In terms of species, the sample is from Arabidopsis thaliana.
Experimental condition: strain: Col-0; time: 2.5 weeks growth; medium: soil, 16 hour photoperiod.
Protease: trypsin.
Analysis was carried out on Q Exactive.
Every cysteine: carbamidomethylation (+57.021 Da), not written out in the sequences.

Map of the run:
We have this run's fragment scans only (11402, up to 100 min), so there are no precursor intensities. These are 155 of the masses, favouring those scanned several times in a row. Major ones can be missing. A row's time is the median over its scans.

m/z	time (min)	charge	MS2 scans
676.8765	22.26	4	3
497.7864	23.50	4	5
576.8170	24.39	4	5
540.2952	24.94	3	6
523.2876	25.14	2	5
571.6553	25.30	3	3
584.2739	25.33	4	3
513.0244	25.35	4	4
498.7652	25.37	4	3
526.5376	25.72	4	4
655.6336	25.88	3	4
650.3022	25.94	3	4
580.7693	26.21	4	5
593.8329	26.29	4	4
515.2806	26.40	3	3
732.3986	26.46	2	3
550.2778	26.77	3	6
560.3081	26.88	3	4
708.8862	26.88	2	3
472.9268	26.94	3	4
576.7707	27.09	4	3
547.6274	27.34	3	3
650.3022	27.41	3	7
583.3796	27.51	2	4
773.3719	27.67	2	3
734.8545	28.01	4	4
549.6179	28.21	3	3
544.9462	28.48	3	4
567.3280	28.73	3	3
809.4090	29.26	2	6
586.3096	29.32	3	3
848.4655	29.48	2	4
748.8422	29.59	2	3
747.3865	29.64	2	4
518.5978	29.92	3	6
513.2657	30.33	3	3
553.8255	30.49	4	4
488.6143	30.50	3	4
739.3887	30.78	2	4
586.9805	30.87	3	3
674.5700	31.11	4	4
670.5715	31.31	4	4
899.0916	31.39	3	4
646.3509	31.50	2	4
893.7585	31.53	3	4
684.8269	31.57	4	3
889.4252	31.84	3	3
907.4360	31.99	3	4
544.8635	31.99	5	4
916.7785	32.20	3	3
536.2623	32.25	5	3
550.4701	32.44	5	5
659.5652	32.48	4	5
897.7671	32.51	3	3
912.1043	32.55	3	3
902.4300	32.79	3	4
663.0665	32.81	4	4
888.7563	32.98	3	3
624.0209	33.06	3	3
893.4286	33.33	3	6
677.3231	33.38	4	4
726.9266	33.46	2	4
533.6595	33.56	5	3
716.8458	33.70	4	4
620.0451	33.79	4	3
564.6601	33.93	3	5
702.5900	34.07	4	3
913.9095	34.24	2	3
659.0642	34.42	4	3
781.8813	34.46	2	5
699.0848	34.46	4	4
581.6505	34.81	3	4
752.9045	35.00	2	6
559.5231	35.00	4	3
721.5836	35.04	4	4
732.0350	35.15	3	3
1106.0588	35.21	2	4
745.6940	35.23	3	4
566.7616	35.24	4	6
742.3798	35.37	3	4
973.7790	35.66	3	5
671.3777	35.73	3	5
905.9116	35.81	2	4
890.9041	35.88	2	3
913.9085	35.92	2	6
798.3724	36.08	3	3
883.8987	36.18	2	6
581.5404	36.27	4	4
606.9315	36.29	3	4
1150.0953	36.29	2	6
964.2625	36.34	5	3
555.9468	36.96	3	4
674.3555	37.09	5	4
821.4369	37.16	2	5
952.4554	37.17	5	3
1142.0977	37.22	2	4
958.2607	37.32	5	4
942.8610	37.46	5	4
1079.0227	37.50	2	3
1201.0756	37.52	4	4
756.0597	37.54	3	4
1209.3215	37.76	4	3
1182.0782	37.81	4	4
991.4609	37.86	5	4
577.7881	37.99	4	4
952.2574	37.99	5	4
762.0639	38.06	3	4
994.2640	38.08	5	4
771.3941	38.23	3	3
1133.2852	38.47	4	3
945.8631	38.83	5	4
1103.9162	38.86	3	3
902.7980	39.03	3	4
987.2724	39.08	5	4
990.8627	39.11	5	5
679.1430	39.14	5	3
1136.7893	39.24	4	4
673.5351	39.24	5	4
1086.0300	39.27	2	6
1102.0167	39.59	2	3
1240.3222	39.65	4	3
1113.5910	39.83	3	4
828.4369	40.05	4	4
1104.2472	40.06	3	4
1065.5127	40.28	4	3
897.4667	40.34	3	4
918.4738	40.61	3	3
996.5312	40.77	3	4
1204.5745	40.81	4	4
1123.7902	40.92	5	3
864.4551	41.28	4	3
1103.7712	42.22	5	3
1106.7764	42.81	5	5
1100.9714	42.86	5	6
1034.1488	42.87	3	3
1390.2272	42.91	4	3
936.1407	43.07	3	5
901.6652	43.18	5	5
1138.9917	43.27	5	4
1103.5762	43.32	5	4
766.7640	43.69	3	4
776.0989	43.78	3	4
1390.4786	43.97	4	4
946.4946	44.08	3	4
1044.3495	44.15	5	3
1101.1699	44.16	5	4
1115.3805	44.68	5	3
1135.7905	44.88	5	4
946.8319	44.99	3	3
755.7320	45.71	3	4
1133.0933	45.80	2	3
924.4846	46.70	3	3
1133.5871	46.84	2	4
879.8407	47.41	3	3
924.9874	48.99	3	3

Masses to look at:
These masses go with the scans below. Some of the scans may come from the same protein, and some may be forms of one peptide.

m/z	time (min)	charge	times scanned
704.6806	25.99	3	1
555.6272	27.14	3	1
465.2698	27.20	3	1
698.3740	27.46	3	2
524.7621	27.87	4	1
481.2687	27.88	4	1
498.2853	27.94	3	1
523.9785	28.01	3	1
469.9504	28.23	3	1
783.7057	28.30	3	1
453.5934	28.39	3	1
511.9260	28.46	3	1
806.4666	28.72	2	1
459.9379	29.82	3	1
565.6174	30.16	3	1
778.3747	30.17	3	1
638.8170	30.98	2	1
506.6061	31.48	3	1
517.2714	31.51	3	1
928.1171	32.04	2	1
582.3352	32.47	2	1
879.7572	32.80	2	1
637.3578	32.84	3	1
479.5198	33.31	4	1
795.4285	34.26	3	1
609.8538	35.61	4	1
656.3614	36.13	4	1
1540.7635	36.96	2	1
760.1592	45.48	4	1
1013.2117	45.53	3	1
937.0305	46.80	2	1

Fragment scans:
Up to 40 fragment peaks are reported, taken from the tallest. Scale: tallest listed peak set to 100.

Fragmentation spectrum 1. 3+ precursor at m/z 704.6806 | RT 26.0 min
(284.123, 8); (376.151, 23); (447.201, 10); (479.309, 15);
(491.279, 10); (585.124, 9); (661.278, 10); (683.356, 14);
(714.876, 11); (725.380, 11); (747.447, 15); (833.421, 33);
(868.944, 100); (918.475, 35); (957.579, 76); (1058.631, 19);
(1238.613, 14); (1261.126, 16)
Plausible peptides:
* M[Oxidation]EVATDEDFTPIKQDTKK - 0.90
Source protein: Soluble inorganic pyrophosphatase 6, chloroplastic (PPA6, Q9LXC9)
Ions assigned: [(491.279, "y4"), (747.447, "y6 +KQ"), (957.579, "y8 +PI"), (1058.631, "y9 +T"), (725.380, "y12²⁺ +EDF"), (833.421, "y14²⁺ +TD"), (868.944, "y15²⁺ +A"), (918.475, "y16²⁺ +V"), (376.151, "b3 +M[Oxidation]EV")]

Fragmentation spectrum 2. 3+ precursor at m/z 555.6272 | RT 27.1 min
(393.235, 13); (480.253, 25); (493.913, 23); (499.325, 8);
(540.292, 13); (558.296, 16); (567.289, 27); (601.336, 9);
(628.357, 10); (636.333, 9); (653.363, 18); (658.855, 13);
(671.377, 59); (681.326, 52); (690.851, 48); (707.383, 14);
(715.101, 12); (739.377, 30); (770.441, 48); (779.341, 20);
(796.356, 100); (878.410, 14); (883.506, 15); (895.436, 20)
Plausible peptides:
* AAEKGTIVVDNSSAFR - 0.90
Source protein: aspartate-semialdehyde dehydrogenase (Q9LQU9)
Ions assigned: [(480.253, "y4"), (567.289, "y5 +S"), (681.326, "y6 +N"), (796.356, "y7 +D"), (895.436, "y8 +V"), (558.296, "b6"), (671.377, "b7 +I"), (770.441, "b8 +V"), (779.341, "y7-NH3"), (878.410, "y8-NH3"), (653.363, "b7-H2O")]

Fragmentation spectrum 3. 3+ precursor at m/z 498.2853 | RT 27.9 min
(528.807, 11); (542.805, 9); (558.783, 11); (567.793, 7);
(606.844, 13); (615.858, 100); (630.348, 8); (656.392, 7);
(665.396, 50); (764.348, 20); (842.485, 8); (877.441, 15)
Plausible peptides:
* YVSREELKELVK - 0.90
Source protein: Isopentenyl-diphosphate Delta-isomerase I, chloroplastic (IPP1, Q38929) (or a close relative)
Ions assigned: [(615.858, "y10²⁺"), (665.396, "y11²⁺ +V"), (764.348, "b6"), (877.441, "b7 +L"), (567.793, "b9²⁺ +KE"), (606.844, "y10-H2O²⁺"), (656.392, "y11-H2O²⁺"), (558.783, "b9-H2O²⁺")]

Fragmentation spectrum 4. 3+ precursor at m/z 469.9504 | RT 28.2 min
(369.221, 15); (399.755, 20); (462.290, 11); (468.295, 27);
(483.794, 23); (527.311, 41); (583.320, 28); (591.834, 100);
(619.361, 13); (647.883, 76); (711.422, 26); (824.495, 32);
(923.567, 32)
Plausible peptides:
* IGAGSVVLKDVPPR - 0.99
Source protein: Serine acetyltransferase 3, mitochondrial (SAT3, Q39218)
Ions assigned: [(369.221, "y3 +PPR"), (468.295, "y4 +V"), (583.320, "y5 +D"), (711.422, "y6 +K"), (824.495, "y7 +L"), (923.567, "y8 +V"), (462.290, "y8²⁺"), (619.361, "y12²⁺"), (647.883, "y13²⁺ +G")]

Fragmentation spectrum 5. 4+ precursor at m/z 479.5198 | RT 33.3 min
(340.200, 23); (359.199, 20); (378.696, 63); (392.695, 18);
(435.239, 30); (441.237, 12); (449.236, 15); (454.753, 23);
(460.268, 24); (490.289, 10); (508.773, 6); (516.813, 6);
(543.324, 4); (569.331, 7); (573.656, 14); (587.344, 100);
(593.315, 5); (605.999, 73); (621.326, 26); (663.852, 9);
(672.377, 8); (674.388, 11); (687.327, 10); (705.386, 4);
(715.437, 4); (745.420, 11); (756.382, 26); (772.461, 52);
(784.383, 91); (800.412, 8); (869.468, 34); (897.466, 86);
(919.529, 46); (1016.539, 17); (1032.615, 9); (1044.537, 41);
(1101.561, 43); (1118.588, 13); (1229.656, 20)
Plausible peptides:
* VPGRFYYLFGKPIETK - 0.99
Source protein: Phytyl ester synthase 1, chloroplastic (PES1, Q9ZVN2)
Ions assigned: [(490.289, "y4"), (587.344, "y5 +P"), (715.437, "y6 +K"), (772.461, "y7 +G"), (919.529, "y8 +F"), (460.268, "y8²⁺"), (1032.615, "y9 +L"), (516.813, "y9²⁺"), (605.999, "y15³⁺"), (454.753, "y15⁴⁺"), (569.331, "y5-H2O"), (441.237, "int PIET"), (784.383, "int PGRFYY")]

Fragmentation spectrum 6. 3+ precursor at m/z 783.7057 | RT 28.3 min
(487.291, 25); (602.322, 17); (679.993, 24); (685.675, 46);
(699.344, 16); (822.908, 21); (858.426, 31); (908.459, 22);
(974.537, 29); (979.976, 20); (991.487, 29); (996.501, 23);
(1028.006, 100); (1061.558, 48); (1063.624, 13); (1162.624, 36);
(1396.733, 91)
Plausible peptides:
* YMPNQAM[Oxidation]TPHTSGTTIDAQLR - 0.90
Source protein: Formate dehydrogenase, chloroplastic/mitochondrial (FDH1, Q9S7E4)
Ions assigned: [(487.291, "y4"), (602.322, "y5 +D"), (974.537, "y9"), (1061.558, "y10 +S"), (1162.624, "y11 +T"), (1396.733, "y13 +PH"), (822.908, "y15²⁺ +M[Oxidation]T"), (858.426, "y16²⁺ +A"), (1028.006, "y19²⁺ +PNQ"), (685.675, "y19³⁺")]

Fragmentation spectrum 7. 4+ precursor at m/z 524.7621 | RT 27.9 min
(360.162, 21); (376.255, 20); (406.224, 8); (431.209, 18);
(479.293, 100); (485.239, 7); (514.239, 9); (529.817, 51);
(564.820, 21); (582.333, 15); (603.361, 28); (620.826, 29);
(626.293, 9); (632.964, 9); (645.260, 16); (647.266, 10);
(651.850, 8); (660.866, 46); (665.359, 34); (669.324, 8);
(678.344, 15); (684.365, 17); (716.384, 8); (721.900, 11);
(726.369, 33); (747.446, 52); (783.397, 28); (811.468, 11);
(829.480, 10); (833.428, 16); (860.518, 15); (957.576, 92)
Relative to scan 1, this peptide measures about 16.00 Da lighter. The peaks in common include scan 1's y6, y8 and y14²⁺.
Plausible peptides:
* MEVATDEDFTPIKQDTKK - 0.99
Source protein: Soluble inorganic pyrophosphatase 6, chloroplastic (PPA6, Q9LXC9)
Ions assigned: [(376.255, "y3 +TKK"), (747.446, "y6 +KQD"), (860.518, "y7 +I"), (957.576, "y8 +P"), (479.293, "y8²⁺"), (529.817, "y9²⁺ +T"), (603.361, "y10²⁺ +F"), (660.866, "y11²⁺ +D"), (833.428, "y14²⁺ +TDE"), (360.162, "b3 +MEV"), (647.266, "b6 +ATD"), (651.850, "y11-H2O²⁺"), (716.384, "y12-H2O²⁺"), (514.239, "b5-H2O")]

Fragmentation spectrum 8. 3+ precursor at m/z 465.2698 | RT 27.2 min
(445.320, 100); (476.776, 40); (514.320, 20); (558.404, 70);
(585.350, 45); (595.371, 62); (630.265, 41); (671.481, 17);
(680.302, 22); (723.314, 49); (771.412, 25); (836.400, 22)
Plausible peptides:
* GM[Oxidation]FNKELIGKLK - 0.90
Source protein: Formate dehydrogenase, chloroplastic/mitochondrial (FDH1, Q9S7E4)
Ions assigned: [(445.320, "y4"), (558.404, "y5 +I"), (671.481, "y6 +L"), (595.371, "y10²⁺"), (723.314, "b6"), (836.400, "b7 +L")]

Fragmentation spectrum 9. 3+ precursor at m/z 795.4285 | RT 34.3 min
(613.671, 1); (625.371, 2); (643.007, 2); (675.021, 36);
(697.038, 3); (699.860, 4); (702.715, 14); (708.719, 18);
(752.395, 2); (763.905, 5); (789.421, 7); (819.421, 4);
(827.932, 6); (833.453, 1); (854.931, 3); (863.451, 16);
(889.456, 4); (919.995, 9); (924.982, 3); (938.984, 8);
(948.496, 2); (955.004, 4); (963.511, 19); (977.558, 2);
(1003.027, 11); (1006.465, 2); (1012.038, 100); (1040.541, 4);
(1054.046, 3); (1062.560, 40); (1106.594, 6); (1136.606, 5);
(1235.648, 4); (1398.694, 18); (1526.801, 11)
Plausible peptides:
* LFTPSLAQKYEELYRQNGVK - 0.99
Source protein: Monodehydroascorbate reductase, chloroplastic/mitochondrial (MDAR5, P92947)
Ions assigned: [(977.558, "y8"), (1106.594, "y9 +E"), (1235.648, "y10 +E"), (1398.694, "y11 +Y"), (699.860, "y11²⁺"), (1526.801, "y12 +K"), (763.905, "y12²⁺"), (827.932, "y13²⁺ +Q"), (863.451, "y14²⁺ +A"), (919.995, "y15²⁺ +L"), (963.511, "y16²⁺ +S"), (1012.038, "y17²⁺ +P"), (1062.560, "y18²⁺ +T"), (819.421, "y13-NH3²⁺"), (854.931, "y14-NH3²⁺"), (955.004, "y16-NH3²⁺"), (1003.027, "y17-H2O²⁺"), (1054.046, "y18-NH3²⁺"), (752.395, "b13-NH3²⁺"), (789.421, "parent-H2O³⁺"), (625.371, "int PSLAQK")]

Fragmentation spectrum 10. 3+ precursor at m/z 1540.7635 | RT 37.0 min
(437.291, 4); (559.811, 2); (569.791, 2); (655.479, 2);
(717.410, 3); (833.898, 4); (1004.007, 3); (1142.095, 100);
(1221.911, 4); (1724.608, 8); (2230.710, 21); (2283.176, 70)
Plausible peptides:
* RYLEM[Oxidation]GFNDEAVVMFFKMLELNVRPLNHTVSSVMLACSR - 0.15
* RYLEMGFNDEAVVMFFKMLELNVRPLNHTVSSVM[Oxidation]LACSR - 0.15
* RYLEMGFNDEAVVM[Oxidation]FFKMLELNVRPLNHTVSSVMLACSR - 0.15
* RYLEMGFNDEAVVMFFKM[Oxidation]LELNVRPLNHTVSSVMLACSR - 0.15
The peaks do not settle the modification site.
Source protein: Pentatricopeptide repeat-containing protein At3g26540 (PCMP-A5, Q9LRV2), if the peptide is right
Ions assigned for the leading candidate: [(2283.176, "y20"), (1142.095, "y20²⁺")]

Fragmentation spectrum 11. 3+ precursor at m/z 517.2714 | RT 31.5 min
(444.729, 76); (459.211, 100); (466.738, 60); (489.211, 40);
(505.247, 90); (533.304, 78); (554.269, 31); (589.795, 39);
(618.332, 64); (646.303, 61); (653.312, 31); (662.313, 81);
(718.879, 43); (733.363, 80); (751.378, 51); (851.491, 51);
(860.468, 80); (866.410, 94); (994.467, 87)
Plausible peptides:
* LIDTLQDW[Dioxidation]KTER - 0.90
Source protein: Haloacid dehalogenase-like hydrolase domain-containing protein At4g39970 (At4g39970, Q680K2)
Ions assigned: [(533.304, "y4"), (751.378, "y5 +W[Dioxidation]"), (866.410, "y6 +D"), (994.467, "y7 +Q"), (554.269, "y8²⁺ +L"), (662.313, "y10²⁺ +DT"), (733.363, "y5-H2O"), (489.211, "y7-NH3²⁺"), (653.312, "y10-H2O²⁺")]

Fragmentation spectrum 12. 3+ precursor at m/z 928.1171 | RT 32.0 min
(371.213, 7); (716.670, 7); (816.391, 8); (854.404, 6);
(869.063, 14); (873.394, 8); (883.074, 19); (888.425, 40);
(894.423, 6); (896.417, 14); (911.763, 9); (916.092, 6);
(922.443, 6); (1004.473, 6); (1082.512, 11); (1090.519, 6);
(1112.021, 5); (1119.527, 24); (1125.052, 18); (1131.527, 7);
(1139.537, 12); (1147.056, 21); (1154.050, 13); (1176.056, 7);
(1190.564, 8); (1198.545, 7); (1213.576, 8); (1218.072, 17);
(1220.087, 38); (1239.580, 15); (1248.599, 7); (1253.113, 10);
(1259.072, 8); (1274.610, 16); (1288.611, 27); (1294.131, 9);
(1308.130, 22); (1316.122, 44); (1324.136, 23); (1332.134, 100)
Plausible peptides: no peptide assigned

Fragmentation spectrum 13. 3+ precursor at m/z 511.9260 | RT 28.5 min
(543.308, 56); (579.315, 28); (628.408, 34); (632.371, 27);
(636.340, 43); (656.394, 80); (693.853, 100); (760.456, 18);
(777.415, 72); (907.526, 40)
Plausible peptides:
* FDNSYFKDIKEK - 0.99
Source protein: L-ascorbate peroxidase T, chloroplastic (APXT, Q42593)
Ions assigned: [(632.371, "y5"), (760.456, "y6 +K"), (907.526, "y7 +F"), (579.315, "y9²⁺ +SY"), (636.340, "y10²⁺ +N"), (693.853, "y11²⁺ +D")]

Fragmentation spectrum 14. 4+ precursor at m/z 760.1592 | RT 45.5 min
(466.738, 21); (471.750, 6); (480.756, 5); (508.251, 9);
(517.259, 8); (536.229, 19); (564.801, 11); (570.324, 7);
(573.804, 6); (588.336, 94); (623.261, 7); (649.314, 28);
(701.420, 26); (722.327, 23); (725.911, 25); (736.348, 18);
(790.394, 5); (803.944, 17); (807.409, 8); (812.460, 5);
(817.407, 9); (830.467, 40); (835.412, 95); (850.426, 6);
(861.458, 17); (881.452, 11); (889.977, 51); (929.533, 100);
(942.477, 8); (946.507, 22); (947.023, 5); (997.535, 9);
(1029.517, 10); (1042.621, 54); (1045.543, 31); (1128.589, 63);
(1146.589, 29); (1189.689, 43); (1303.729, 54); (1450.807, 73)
Plausible peptides:
* VSPWHDIPLTLGDGVFNFIVEIPKESK - 0.99
Source protein: Soluble inorganic pyrophosphatase 6, chloroplastic (PPA6, Q9LXC9)
Ions assigned: [(588.336, "y5"), (701.420, "y6 +I"), (830.467, "y7 +E"), (929.533, "y8 +V"), (1042.621, "y9 +I"), (1189.689, "y10 +F"), (1303.729, "y11 +N"), (1450.807, "y12 +F"), (725.911, "y12²⁺"), (803.944, "y14²⁺ +GV"), (861.458, "y15²⁺ +D"), (889.977, "y16²⁺ +G"), (946.507, "y17²⁺ +L"), (722.327, "b6"), (835.412, "b7 +I"), (466.738, "b8²⁺ +P"), (1045.543, "b9 +L"), (1146.589, "b10 +T"), (573.804, "b10²⁺"), (570.324, "y5-H2O"), (812.460, "y7-H2O"), (881.452, "y16-NH3²⁺"), (817.407, "b7-H2O"), (1128.589, "b10-H2O"), (564.801, "b10-H2O²⁺"), (536.229, "int PWHD"), (649.314, "int PWHDI")]

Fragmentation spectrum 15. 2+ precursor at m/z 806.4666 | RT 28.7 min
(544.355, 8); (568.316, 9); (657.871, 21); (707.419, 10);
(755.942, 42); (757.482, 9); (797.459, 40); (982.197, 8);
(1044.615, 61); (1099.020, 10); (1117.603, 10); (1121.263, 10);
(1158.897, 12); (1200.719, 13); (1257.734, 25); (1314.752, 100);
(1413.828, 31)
Plausible peptides:
* TPVGGGVSSLNVQLRK - 0.99
Source protein: hypothetical protein (AT9943_LOCUS17567, A0A7G2F3G0)
Ions assigned: [(544.355, "y4"), (757.482, "y6 +NV"), (1044.615, "y9 +SSL"), (1200.719, "y11 +GV"), (1257.734, "y12 +G"), (1314.752, "y13 +G"), (657.871, "y13²⁺"), (1413.828, "y14 +V"), (707.419, "y14²⁺"), (755.942, "y15²⁺ +P"), (568.316, "b7"), (797.459, "parent-H2O²⁺")]

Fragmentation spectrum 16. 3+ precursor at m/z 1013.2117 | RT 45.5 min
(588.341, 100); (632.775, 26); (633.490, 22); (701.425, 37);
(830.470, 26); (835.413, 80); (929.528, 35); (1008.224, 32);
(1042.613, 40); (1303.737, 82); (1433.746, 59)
Same neutral mass as scan 14, at another charge and at about the same time. The peaks in common include scan 14's b7, y5, y6, y7, y8, y9 and y11.
Plausible peptides:
* VSPWHDIPLTLGDGVFNFIVEIPKESK - 0.90
Source protein: Soluble inorganic pyrophosphatase 6, chloroplastic (PPA6, Q9LXC9)
Ions assigned: [(588.341, "y5"), (701.425, "y6 +I"), (830.470, "y7 +E"), (929.528, "y8 +V"), (1042.613, "y9 +I"), (1303.737, "y11 +NF"), (835.413, "b7")]

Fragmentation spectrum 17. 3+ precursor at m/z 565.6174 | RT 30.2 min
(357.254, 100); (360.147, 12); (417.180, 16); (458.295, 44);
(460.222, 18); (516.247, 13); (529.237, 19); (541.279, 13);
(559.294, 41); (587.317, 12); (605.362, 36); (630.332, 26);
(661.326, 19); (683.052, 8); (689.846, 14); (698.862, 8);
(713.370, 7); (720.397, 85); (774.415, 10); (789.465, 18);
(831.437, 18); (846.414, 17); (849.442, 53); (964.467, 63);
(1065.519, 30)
Plausible peptides:
* AKMEVATDEDFTPIK - 0.99
Source protein: Soluble inorganic pyrophosphatase 6, chloroplastic (PPA6, Q9LXC9)
Ions assigned: [(357.254, "y3 +PIK"), (458.295, "y4 +T"), (605.362, "y5 +F"), (720.397, "y6 +D"), (849.442, "y7 +E"), (964.467, "y8 +D"), (1065.519, "y9 +T"), (460.222, "b4"), (559.294, "b5 +V"), (630.332, "b6 +A"), (846.414, "b8 +TD"), (831.437, "y7-H2O"), (541.279, "b5-H2O"), (713.370, "b7-H2O")]

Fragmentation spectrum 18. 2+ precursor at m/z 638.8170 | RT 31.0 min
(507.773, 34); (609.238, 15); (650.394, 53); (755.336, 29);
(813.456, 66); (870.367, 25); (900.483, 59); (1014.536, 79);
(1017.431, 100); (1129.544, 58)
Plausible peptides:
* FDNSYFKDIK - 0.99
Source protein: L-ascorbate peroxidase T, chloroplastic (APXT, Q42593)
Ions assigned: [(650.394, "y5"), (813.456, "y6 +Y"), (900.483, "y7 +S"), (1014.536, "y8 +N"), (507.773, "y8²⁺"), (1129.544, "y9 +D"), (1017.431, "b8"), (609.238, "b5-H2O")]

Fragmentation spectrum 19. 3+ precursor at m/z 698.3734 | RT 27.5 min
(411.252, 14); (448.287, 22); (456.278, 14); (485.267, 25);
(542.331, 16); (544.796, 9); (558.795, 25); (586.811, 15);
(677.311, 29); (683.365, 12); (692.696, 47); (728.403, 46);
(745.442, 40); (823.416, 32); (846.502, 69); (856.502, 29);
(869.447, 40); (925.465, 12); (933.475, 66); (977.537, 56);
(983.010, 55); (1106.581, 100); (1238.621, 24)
Plausible peptides:
* KVQSVGEKMEMTTPVITSK - 0.99
Source protein: Heme-binding-like protein At3g10130, chloroplastic (At3g10130, Q9SR77)
Ions assigned: [(745.442, "y7"), (846.502, "y8 +T"), (977.537, "y9 +M"), (1106.581, "y10 +E"), (683.365, "y12²⁺ +KM"), (869.447, "y16²⁺"), (933.475, "y17²⁺ +Q"), (983.010, "y18²⁺ +V"), (542.331, "b5"), (728.403, "b7 +GE"), (856.502, "b8 +K"), (558.795, "b10²⁺ +ME"), (823.416, "b15²⁺"), (544.796, "y10-H2O²⁺"), (485.267, "b9-H2O²⁺"), (692.696, "parent-NH3³⁺")]

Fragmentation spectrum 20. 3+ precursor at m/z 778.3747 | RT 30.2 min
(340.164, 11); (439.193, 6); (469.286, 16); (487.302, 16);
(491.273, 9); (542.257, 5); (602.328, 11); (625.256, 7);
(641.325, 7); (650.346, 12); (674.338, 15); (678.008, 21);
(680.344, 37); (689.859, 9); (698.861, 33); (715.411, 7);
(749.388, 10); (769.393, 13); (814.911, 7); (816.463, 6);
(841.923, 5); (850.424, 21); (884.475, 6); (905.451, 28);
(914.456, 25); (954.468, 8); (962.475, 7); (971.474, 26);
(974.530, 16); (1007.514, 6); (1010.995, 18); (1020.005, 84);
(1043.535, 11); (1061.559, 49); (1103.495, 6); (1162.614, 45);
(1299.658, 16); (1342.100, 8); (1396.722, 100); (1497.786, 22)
Against scan 6, the neutral mass is about 15.99 Da lighter. Shared peaks include that scan's y4, y5, y9, y10, y11 and y13. Moved by the same mass, divided by the ion's charge: that scan's y15²⁺ to 814.911, y16²⁺ to 850.424, y19²⁺ to 1020.005.
Plausible peptides:
* YMPNQAMTPHTSGTTIDAQLR - 0.99
Source protein: Formate dehydrogenase, chloroplastic/mitochondrial (FDH1, Q9S7E4)
Ions assigned: [(487.302, "y4"), (602.328, "y5 +D"), (715.411, "y6 +I"), (816.463, "y7 +T"), (974.530, "y9 +GT"), (1061.559, "y10 +S"), (1162.614, "y11 +T"), (1299.658, "y12 +H"), (650.346, "y12²⁺"), (1396.722, "y13 +P"), (698.861, "y13²⁺"), (1497.786, "y14 +T"), (749.388, "y14²⁺"), (814.911, "y15²⁺ +M"), (850.424, "y16²⁺ +A"), (914.456, "y17²⁺ +Q"), (971.474, "y18²⁺ +N"), (1020.005, "y19²⁺ +P"), (469.286, "y4-H2O"), (1043.535, "y10-H2O"), (641.325, "y12-H2O²⁺"), (689.859, "y13-H2O²⁺"), (841.923, "y16-NH3²⁺"), (905.451, "y17-H2O²⁺"), (962.475, "y18-H2O²⁺"), (1010.995, "y19-H2O²⁺"), (340.164, "int PNQ")]

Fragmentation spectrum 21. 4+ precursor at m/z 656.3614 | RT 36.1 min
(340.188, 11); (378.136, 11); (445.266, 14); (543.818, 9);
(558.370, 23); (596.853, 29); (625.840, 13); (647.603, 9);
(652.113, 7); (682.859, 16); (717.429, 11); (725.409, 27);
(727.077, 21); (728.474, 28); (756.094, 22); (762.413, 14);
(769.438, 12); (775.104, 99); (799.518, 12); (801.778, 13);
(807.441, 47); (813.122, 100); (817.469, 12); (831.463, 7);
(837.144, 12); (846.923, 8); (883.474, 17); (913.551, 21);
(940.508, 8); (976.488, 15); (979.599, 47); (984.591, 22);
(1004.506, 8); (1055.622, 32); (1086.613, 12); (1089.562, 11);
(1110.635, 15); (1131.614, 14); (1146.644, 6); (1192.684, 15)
Plausible peptides:
* GGANGSLRFEAELKHAANAGLLNALK - 0.99
Source protein: L-ascorbate peroxidase T, chloroplastic (APXT, Q42593)
Ions assigned: [(558.370, "y5"), (728.474, "y7 +GL"), (799.518, "y8 +A"), (913.551, "y9 +N"), (984.591, "y10 +A"), (1055.622, "y11 +A"), (1192.684, "y12 +H"), (596.853, "y12²⁺"), (717.429, "y14²⁺ +LK"), (817.469, "y16²⁺ +AE"), (727.077, "y20³⁺"), (756.094, "y21³⁺ +S"), (775.104, "y22³⁺ +G"), (813.122, "y23³⁺ +N"), (976.488, "b20²⁺"), (1089.562, "b22²⁺ +LL"), (846.923, "b17-NH3²⁺"), (652.113, "parent-NH3⁴⁺")]

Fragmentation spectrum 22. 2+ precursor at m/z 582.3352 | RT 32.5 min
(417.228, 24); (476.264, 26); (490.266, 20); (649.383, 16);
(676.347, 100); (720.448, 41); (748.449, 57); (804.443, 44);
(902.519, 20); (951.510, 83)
Plausible peptides:
* LVFKWVESR - 0.99
Source protein: PsbP domain-containing protein 5, chloroplastic (PPD5, P82715)
Ions assigned: [(490.266, "y4"), (676.347, "y5 +W"), (804.443, "y6 +K"), (951.510, "y7 +F"), (476.264, "y7²⁺"), (902.519, "b7")]

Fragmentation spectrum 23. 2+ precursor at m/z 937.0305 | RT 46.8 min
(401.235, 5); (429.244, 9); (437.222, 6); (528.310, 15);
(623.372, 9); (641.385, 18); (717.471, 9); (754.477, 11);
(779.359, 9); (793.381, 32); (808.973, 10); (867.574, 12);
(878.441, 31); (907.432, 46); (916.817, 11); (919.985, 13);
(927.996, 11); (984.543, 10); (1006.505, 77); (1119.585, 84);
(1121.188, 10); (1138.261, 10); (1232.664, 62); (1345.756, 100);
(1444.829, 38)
Plausible peptides:
* SLDLVLILVNPATSFDR - 0.99
Source protein: Phytyl ester synthase 1, chloroplastic (PES1, Q9ZVN2)
Ions assigned: [(437.222, "y3 +FDR"), (793.381, "y7"), (907.432, "y8 +N"), (1006.505, "y9 +V"), (1119.585, "y10 +L"), (1232.664, "y11 +I"), (1345.756, "y12 +L"), (1444.829, "y13 +V"), (429.244, "b4"), (528.310, "b5 +V"), (641.385, "b6 +L"), (754.477, "b7 +I"), (867.574, "b8 +L"), (623.372, "b6-H2O")]

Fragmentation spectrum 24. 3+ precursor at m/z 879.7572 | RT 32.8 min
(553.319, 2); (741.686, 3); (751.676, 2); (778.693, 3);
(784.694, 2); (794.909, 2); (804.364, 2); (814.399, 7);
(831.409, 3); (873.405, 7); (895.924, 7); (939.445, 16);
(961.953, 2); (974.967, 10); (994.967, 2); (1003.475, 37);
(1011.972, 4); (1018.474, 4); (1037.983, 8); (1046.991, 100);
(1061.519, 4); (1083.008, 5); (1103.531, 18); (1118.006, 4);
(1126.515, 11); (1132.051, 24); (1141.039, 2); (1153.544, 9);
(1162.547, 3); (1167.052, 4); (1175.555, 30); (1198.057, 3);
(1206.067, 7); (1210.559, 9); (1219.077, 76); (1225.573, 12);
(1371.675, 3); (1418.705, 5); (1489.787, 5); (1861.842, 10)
Plausible peptides:
* TVSSGISGASYYTGTFSAVNRSPDGR - 0.90
Source protein: Photosystem II stability/assembly factor HCF136, chloroplastic (HCF136, O82660)
Ions assigned: [(814.399, "y15²⁺"), (895.924, "y16²⁺ +Y"), (939.445, "y17²⁺ +S"), (974.967, "y18²⁺ +A"), (1003.475, "y19²⁺ +G"), (1046.991, "y20²⁺ +S"), (1103.531, "y21²⁺ +I"), (1132.051, "y22²⁺ +G"), (1175.555, "y23²⁺ +S"), (1219.077, "y24²⁺ +S"), (994.967, "y19-NH3²⁺"), (1037.983, "y20-H2O²⁺"), (1167.052, "y23-NH3²⁺"), (1210.559, "y24-NH3²⁺")]

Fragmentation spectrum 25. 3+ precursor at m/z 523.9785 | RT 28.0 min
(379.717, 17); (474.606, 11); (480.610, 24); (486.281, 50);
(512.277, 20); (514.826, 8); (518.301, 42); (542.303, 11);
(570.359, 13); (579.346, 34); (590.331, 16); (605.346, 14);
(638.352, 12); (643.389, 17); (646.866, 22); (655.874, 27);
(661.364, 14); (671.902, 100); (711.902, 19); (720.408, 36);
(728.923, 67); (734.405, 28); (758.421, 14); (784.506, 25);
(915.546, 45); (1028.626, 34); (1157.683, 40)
Plausible peptides:
* LNGKEIMGRPITLK - 0.99
Source protein: RRM domain-containing protein (AXX17_At2g31980, A0A178W0G5)
Ions assigned: [(784.506, "y7"), (915.546, "y8 +M"), (1028.626, "y9 +I"), (514.826, "y9²⁺"), (1157.683, "y10 +E"), (579.346, "y10²⁺"), (643.389, "y11²⁺ +K"), (671.902, "y12²⁺ +G"), (728.923, "y13²⁺ +N"), (486.281, "y13³⁺"), (542.303, "b5"), (605.346, "b11²⁺"), (655.874, "b12²⁺ +T"), (720.408, "y13-NH3²⁺"), (638.352, "b6-NH3"), (646.866, "b12-H2O²⁺"), (518.301, "parent-NH3³⁺")]

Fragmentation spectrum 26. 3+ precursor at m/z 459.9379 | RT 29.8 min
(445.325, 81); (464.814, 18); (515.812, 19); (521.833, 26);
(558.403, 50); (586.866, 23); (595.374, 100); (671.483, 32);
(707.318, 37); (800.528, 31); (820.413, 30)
Relative to scan 8, this peptide measures about 16.00 Da lighter. Shared peaks include scan 8's y5, y6 and y10²⁺. Shifted by that mass: scan 8's b6 to 707.318, b7 to 820.413.
Plausible peptides:
* GMFNKELIGKLK - 0.99
Source protein: Formate dehydrogenase, chloroplastic/mitochondrial (FDH1, Q9S7E4)
Ions assigned: [(558.403, "y5"), (671.483, "y6 +L"), (800.528, "y7 +E"), (464.814, "y8²⁺ +K"), (521.833, "y9²⁺ +N"), (595.374, "y10²⁺ +F"), (707.318, "b6"), (820.413, "b7 +L"), (586.866, "y10-NH3²⁺")]

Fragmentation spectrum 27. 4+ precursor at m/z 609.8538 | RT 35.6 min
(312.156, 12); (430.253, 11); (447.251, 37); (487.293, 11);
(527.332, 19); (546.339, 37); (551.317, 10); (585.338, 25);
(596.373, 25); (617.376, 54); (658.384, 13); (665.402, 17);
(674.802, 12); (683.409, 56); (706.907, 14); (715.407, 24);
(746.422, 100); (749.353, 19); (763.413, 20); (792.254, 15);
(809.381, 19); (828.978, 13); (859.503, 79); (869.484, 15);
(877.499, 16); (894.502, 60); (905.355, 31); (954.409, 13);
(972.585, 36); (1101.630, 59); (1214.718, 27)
Plausible peptides:
* GVKPTLSPNLNTLELIEASGVKR - 0.99
Source protein: 7-hydroxymethyl chlorophyll a reductase, chloroplastic (HCAR, Q8GS60)
Ions assigned: [(546.339, "y5"), (617.376, "y6 +A"), (746.422, "y7 +E"), (859.503, "y8 +I"), (430.253, "y8²⁺"), (972.585, "y9 +L"), (1101.630, "y10 +E"), (551.317, "y10²⁺"), (1214.718, "y11 +L"), (658.384, "y12²⁺ +T"), (715.407, "y13²⁺ +N"), (828.978, "y15²⁺ +NL"), (877.499, "y16²⁺ +P"), (585.338, "y16³⁺"), (596.373, "b6"), (683.409, "b7 +S"), (894.502, "b9 +PN"), (665.402, "b7-H2O")]

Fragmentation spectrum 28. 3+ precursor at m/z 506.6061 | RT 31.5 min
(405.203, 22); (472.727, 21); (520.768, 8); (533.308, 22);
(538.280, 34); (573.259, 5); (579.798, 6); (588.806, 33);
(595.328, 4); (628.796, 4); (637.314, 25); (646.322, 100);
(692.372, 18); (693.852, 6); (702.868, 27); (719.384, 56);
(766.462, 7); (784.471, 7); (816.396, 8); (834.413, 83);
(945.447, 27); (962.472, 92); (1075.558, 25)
Compared with scan 11, the neutral mass is about 32.00 Da lighter. Recurring here: that scan's y4. Moved by the same mass, divided by the ion's charge: scan 11's y5 to 719.384, y6 to 834.413, y7 to 962.472, y8²⁺ to 538.280, y10²⁺ to 646.322.
Plausible peptides:
* LIDTLQDWKTER - 0.99
Source protein: Haloacid dehalogenase-like hydrolase domain-containing protein At4g39970 (At4g39970, Q680K2)
Ions assigned: [(405.203, "y3 +TER"), (533.308, "y4 +K"), (719.384, "y5 +W"), (834.413, "y6 +D"), (962.472, "y7 +Q"), (1075.558, "y8 +L"), (538.280, "y8²⁺"), (588.806, "y9²⁺ +T"), (646.322, "y10²⁺ +D"), (702.868, "y11²⁺ +I"), (816.396, "y6-H2O"), (945.447, "y7-NH3"), (472.727, "y7-H2O²⁺"), (579.798, "y9-H2O²⁺"), (637.314, "y10-H2O²⁺"), (693.852, "y11-H2O²⁺")]

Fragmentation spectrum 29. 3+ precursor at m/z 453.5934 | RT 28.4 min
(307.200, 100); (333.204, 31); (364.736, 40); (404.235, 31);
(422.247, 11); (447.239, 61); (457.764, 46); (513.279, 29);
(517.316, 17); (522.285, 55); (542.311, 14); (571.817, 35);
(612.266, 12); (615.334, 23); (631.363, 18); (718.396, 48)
Plausible peptides:
* HKLYVSNLAWK - 0.99
Source protein: RRM domain-containing protein (AXX17_At2g31980, A0A178W0G5)
Ions assigned: [(404.235, "y3 +AWK"), (517.316, "y4 +L"), (631.363, "y5 +N"), (718.396, "y6 +S"), (542.311, "b4")]

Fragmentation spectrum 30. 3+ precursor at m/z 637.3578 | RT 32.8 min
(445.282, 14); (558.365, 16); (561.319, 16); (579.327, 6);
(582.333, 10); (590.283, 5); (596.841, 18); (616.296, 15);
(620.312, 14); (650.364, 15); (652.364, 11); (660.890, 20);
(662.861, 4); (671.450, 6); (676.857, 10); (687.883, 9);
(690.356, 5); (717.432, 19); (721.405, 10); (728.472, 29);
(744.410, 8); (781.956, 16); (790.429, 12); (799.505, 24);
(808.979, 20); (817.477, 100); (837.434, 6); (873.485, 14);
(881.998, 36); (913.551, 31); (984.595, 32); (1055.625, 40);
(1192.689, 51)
Against scan 21, the neutral mass is about 712.36 Da lighter. Recurring here: that scan's y8, y9, y10, y11, y12, y12²⁺, y14²⁺ and y16²⁺. Shifted by that mass, divided by the ion's charge: scan 21's b20²⁺ to 620.312 (b12²⁺ here).
Plausible peptides:
* FEAELKHAANAGLLNALK - 0.99
Source protein: L-ascorbate peroxidase T, chloroplastic (APXT, Q42593)
Ions assigned: [(445.282, "y4"), (558.365, "y5 +L"), (671.450, "y6 +L"), (728.472, "y7 +G"), (799.505, "y8 +A"), (913.551, "y9 +N"), (984.595, "y10 +A"), (1055.625, "y11 +A"), (1192.689, "y12 +H"), (596.841, "y12²⁺"), (660.890, "y13²⁺ +K"), (717.432, "y14²⁺ +L"), (781.956, "y15²⁺ +E"), (817.477, "y16²⁺ +A"), (881.998, "y17²⁺ +E"), (590.283, "b5"), (620.312, "b12²⁺"), (676.857, "b13²⁺ +L"), (790.429, "b15²⁺ +LN"), (837.434, "b7-H2O"), (873.485, "b17-H2O²⁺")]

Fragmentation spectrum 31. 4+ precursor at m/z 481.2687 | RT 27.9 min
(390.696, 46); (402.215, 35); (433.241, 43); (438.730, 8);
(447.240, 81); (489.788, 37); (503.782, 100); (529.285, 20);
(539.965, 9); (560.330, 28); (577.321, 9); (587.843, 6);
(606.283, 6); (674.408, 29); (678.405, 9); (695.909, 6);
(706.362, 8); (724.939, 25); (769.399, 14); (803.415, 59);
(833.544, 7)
Plausible peptides:
* RRTDHNLLIPESELTK - 0.90
Source protein: Octanoyltransferase LIP2, mitochondrial (LIP2, Q9SXP7)
Ions assigned: [(577.321, "y5"), (706.362, "y6 +E"), (803.415, "y7 +P"), (402.215, "y7²⁺"), (529.285, "b4"), (390.696, "b6²⁺ +HN"), (447.240, "b7²⁺ +L"), (503.782, "b8²⁺ +L"), (560.330, "b9²⁺ +I"), (438.730, "b7-NH3²⁺")]

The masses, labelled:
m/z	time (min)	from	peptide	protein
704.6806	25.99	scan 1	M[Oxidation]EVATDEDFTPIKQDTKK	PPA6
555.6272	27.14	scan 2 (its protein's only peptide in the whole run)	AAEKGTIVVDNSSAFR	aspartate-semialdehyde dehydrogenase (Q9LQU9) (rests on one peptide)
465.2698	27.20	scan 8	GM[Oxidation]FNKELIGKLK	FDH1
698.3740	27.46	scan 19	KVQSVGEKMEMTTPVITSK	At3g10130
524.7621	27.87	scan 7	MEVATDEDFTPIKQDTKK	PPA6
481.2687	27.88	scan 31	RRTDHNLLIPESELTK	LIP2
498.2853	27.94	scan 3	YVSREELKELVK	IPP1 (or a close relative)
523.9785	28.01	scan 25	LNGKEIMGRPITLK	RRM domain-containing protein (A0A178W0G5)
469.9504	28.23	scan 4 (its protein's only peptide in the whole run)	IGAGSVVLKDVPPR	SAT3 (rests on one peptide)
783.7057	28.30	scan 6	YMPNQAM[Oxidation]TPHTSGTTIDAQLR	FDH1
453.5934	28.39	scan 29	HKLYVSNLAWK	RRM domain-containing protein (A0A178W0G5)
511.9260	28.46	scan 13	FDNSYFKDIKEK	APXT
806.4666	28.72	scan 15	TPVGGGVSSLNVQLRK	hypothetical protein (A0A7G2F3G0)
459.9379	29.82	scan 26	GMFNKELIGKLK	FDH1
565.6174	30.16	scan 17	AKMEVATDEDFTPIK	PPA6
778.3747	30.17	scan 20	YMPNQAMTPHTSGTTIDAQLR	FDH1
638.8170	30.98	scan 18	FDNSYFKDIK	APXT
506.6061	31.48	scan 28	LIDTLQDWKTER	At4g39970
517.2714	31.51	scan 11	LIDTLQDW[Dioxidation]KTER	At4g39970
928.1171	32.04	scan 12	unassigned	-
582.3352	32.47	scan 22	LVFKWVESR	PPD5
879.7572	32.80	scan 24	TVSSGISGASYYTGTFSAVNRSPDGR	HCF136
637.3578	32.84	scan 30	FEAELKHAANAGLLNALK	APXT
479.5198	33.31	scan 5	VPGRFYYLFGKPIETK	PES1
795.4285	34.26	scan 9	LFTPSLAQKYEELYRQNGVK	MDAR5
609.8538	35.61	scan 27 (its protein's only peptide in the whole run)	GVKPTLSPNLNTLELIEASGVKR	HCAR (rests on one peptide)
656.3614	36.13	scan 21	GGANGSLRFEAELKHAANAGLLNALK	APXT
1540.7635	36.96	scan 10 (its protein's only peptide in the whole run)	RYLEM[Oxidation]GFNDEAVVMFFKMLELNVRPLNHTVSSVMLACSR (only a guess)	PCMP-A5, if the peptide is right (rests on one peptide)
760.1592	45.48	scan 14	VSPWHDIPLTLGDGVFNFIVEIPKESK	PPA6
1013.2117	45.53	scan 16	VSPWHDIPLTLGDGVFNFIVEIPKESK	PPA6
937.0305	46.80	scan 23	SLDLVLILVNPATSFDR	PES1

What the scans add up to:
- Scans 1, 7, 14, 16 and 17: 3 peptides of Soluble inorganic pyrophosphatase 6, chloroplastic (PPA6, Q9LXC9). These scans cover residues 90-136 of its 300 residues.
- Scans 5 and 23: 2 peptides of Phytyl ester synthase 1, chloroplastic (PES1, Q9ZVN2). These scans cover residues 211-227 and 626-641 of its 704 residues.
- Scans 6, 8, 20 and 26: 2 peptides of Formate dehydrogenase, chloroplastic/mitochondrial (FDH1, Q9S7E4). These scans cover residues 269-280 and 329-349 of its 384 residues.
- Scans 13, 18, 21 and 30: 4 peptides of L-ascorbate peroxidase T, chloroplastic (APXT, Q42593). These scans cover residues 128-153 and 280-291 of its 426 residues.
- Scans 25 and 29: 2 peptides of RRM domain-containing protein (AXX17_At2g31980, A0A178W0G5). These scans cover residues 194-204 and 256-269 of its 308 residues.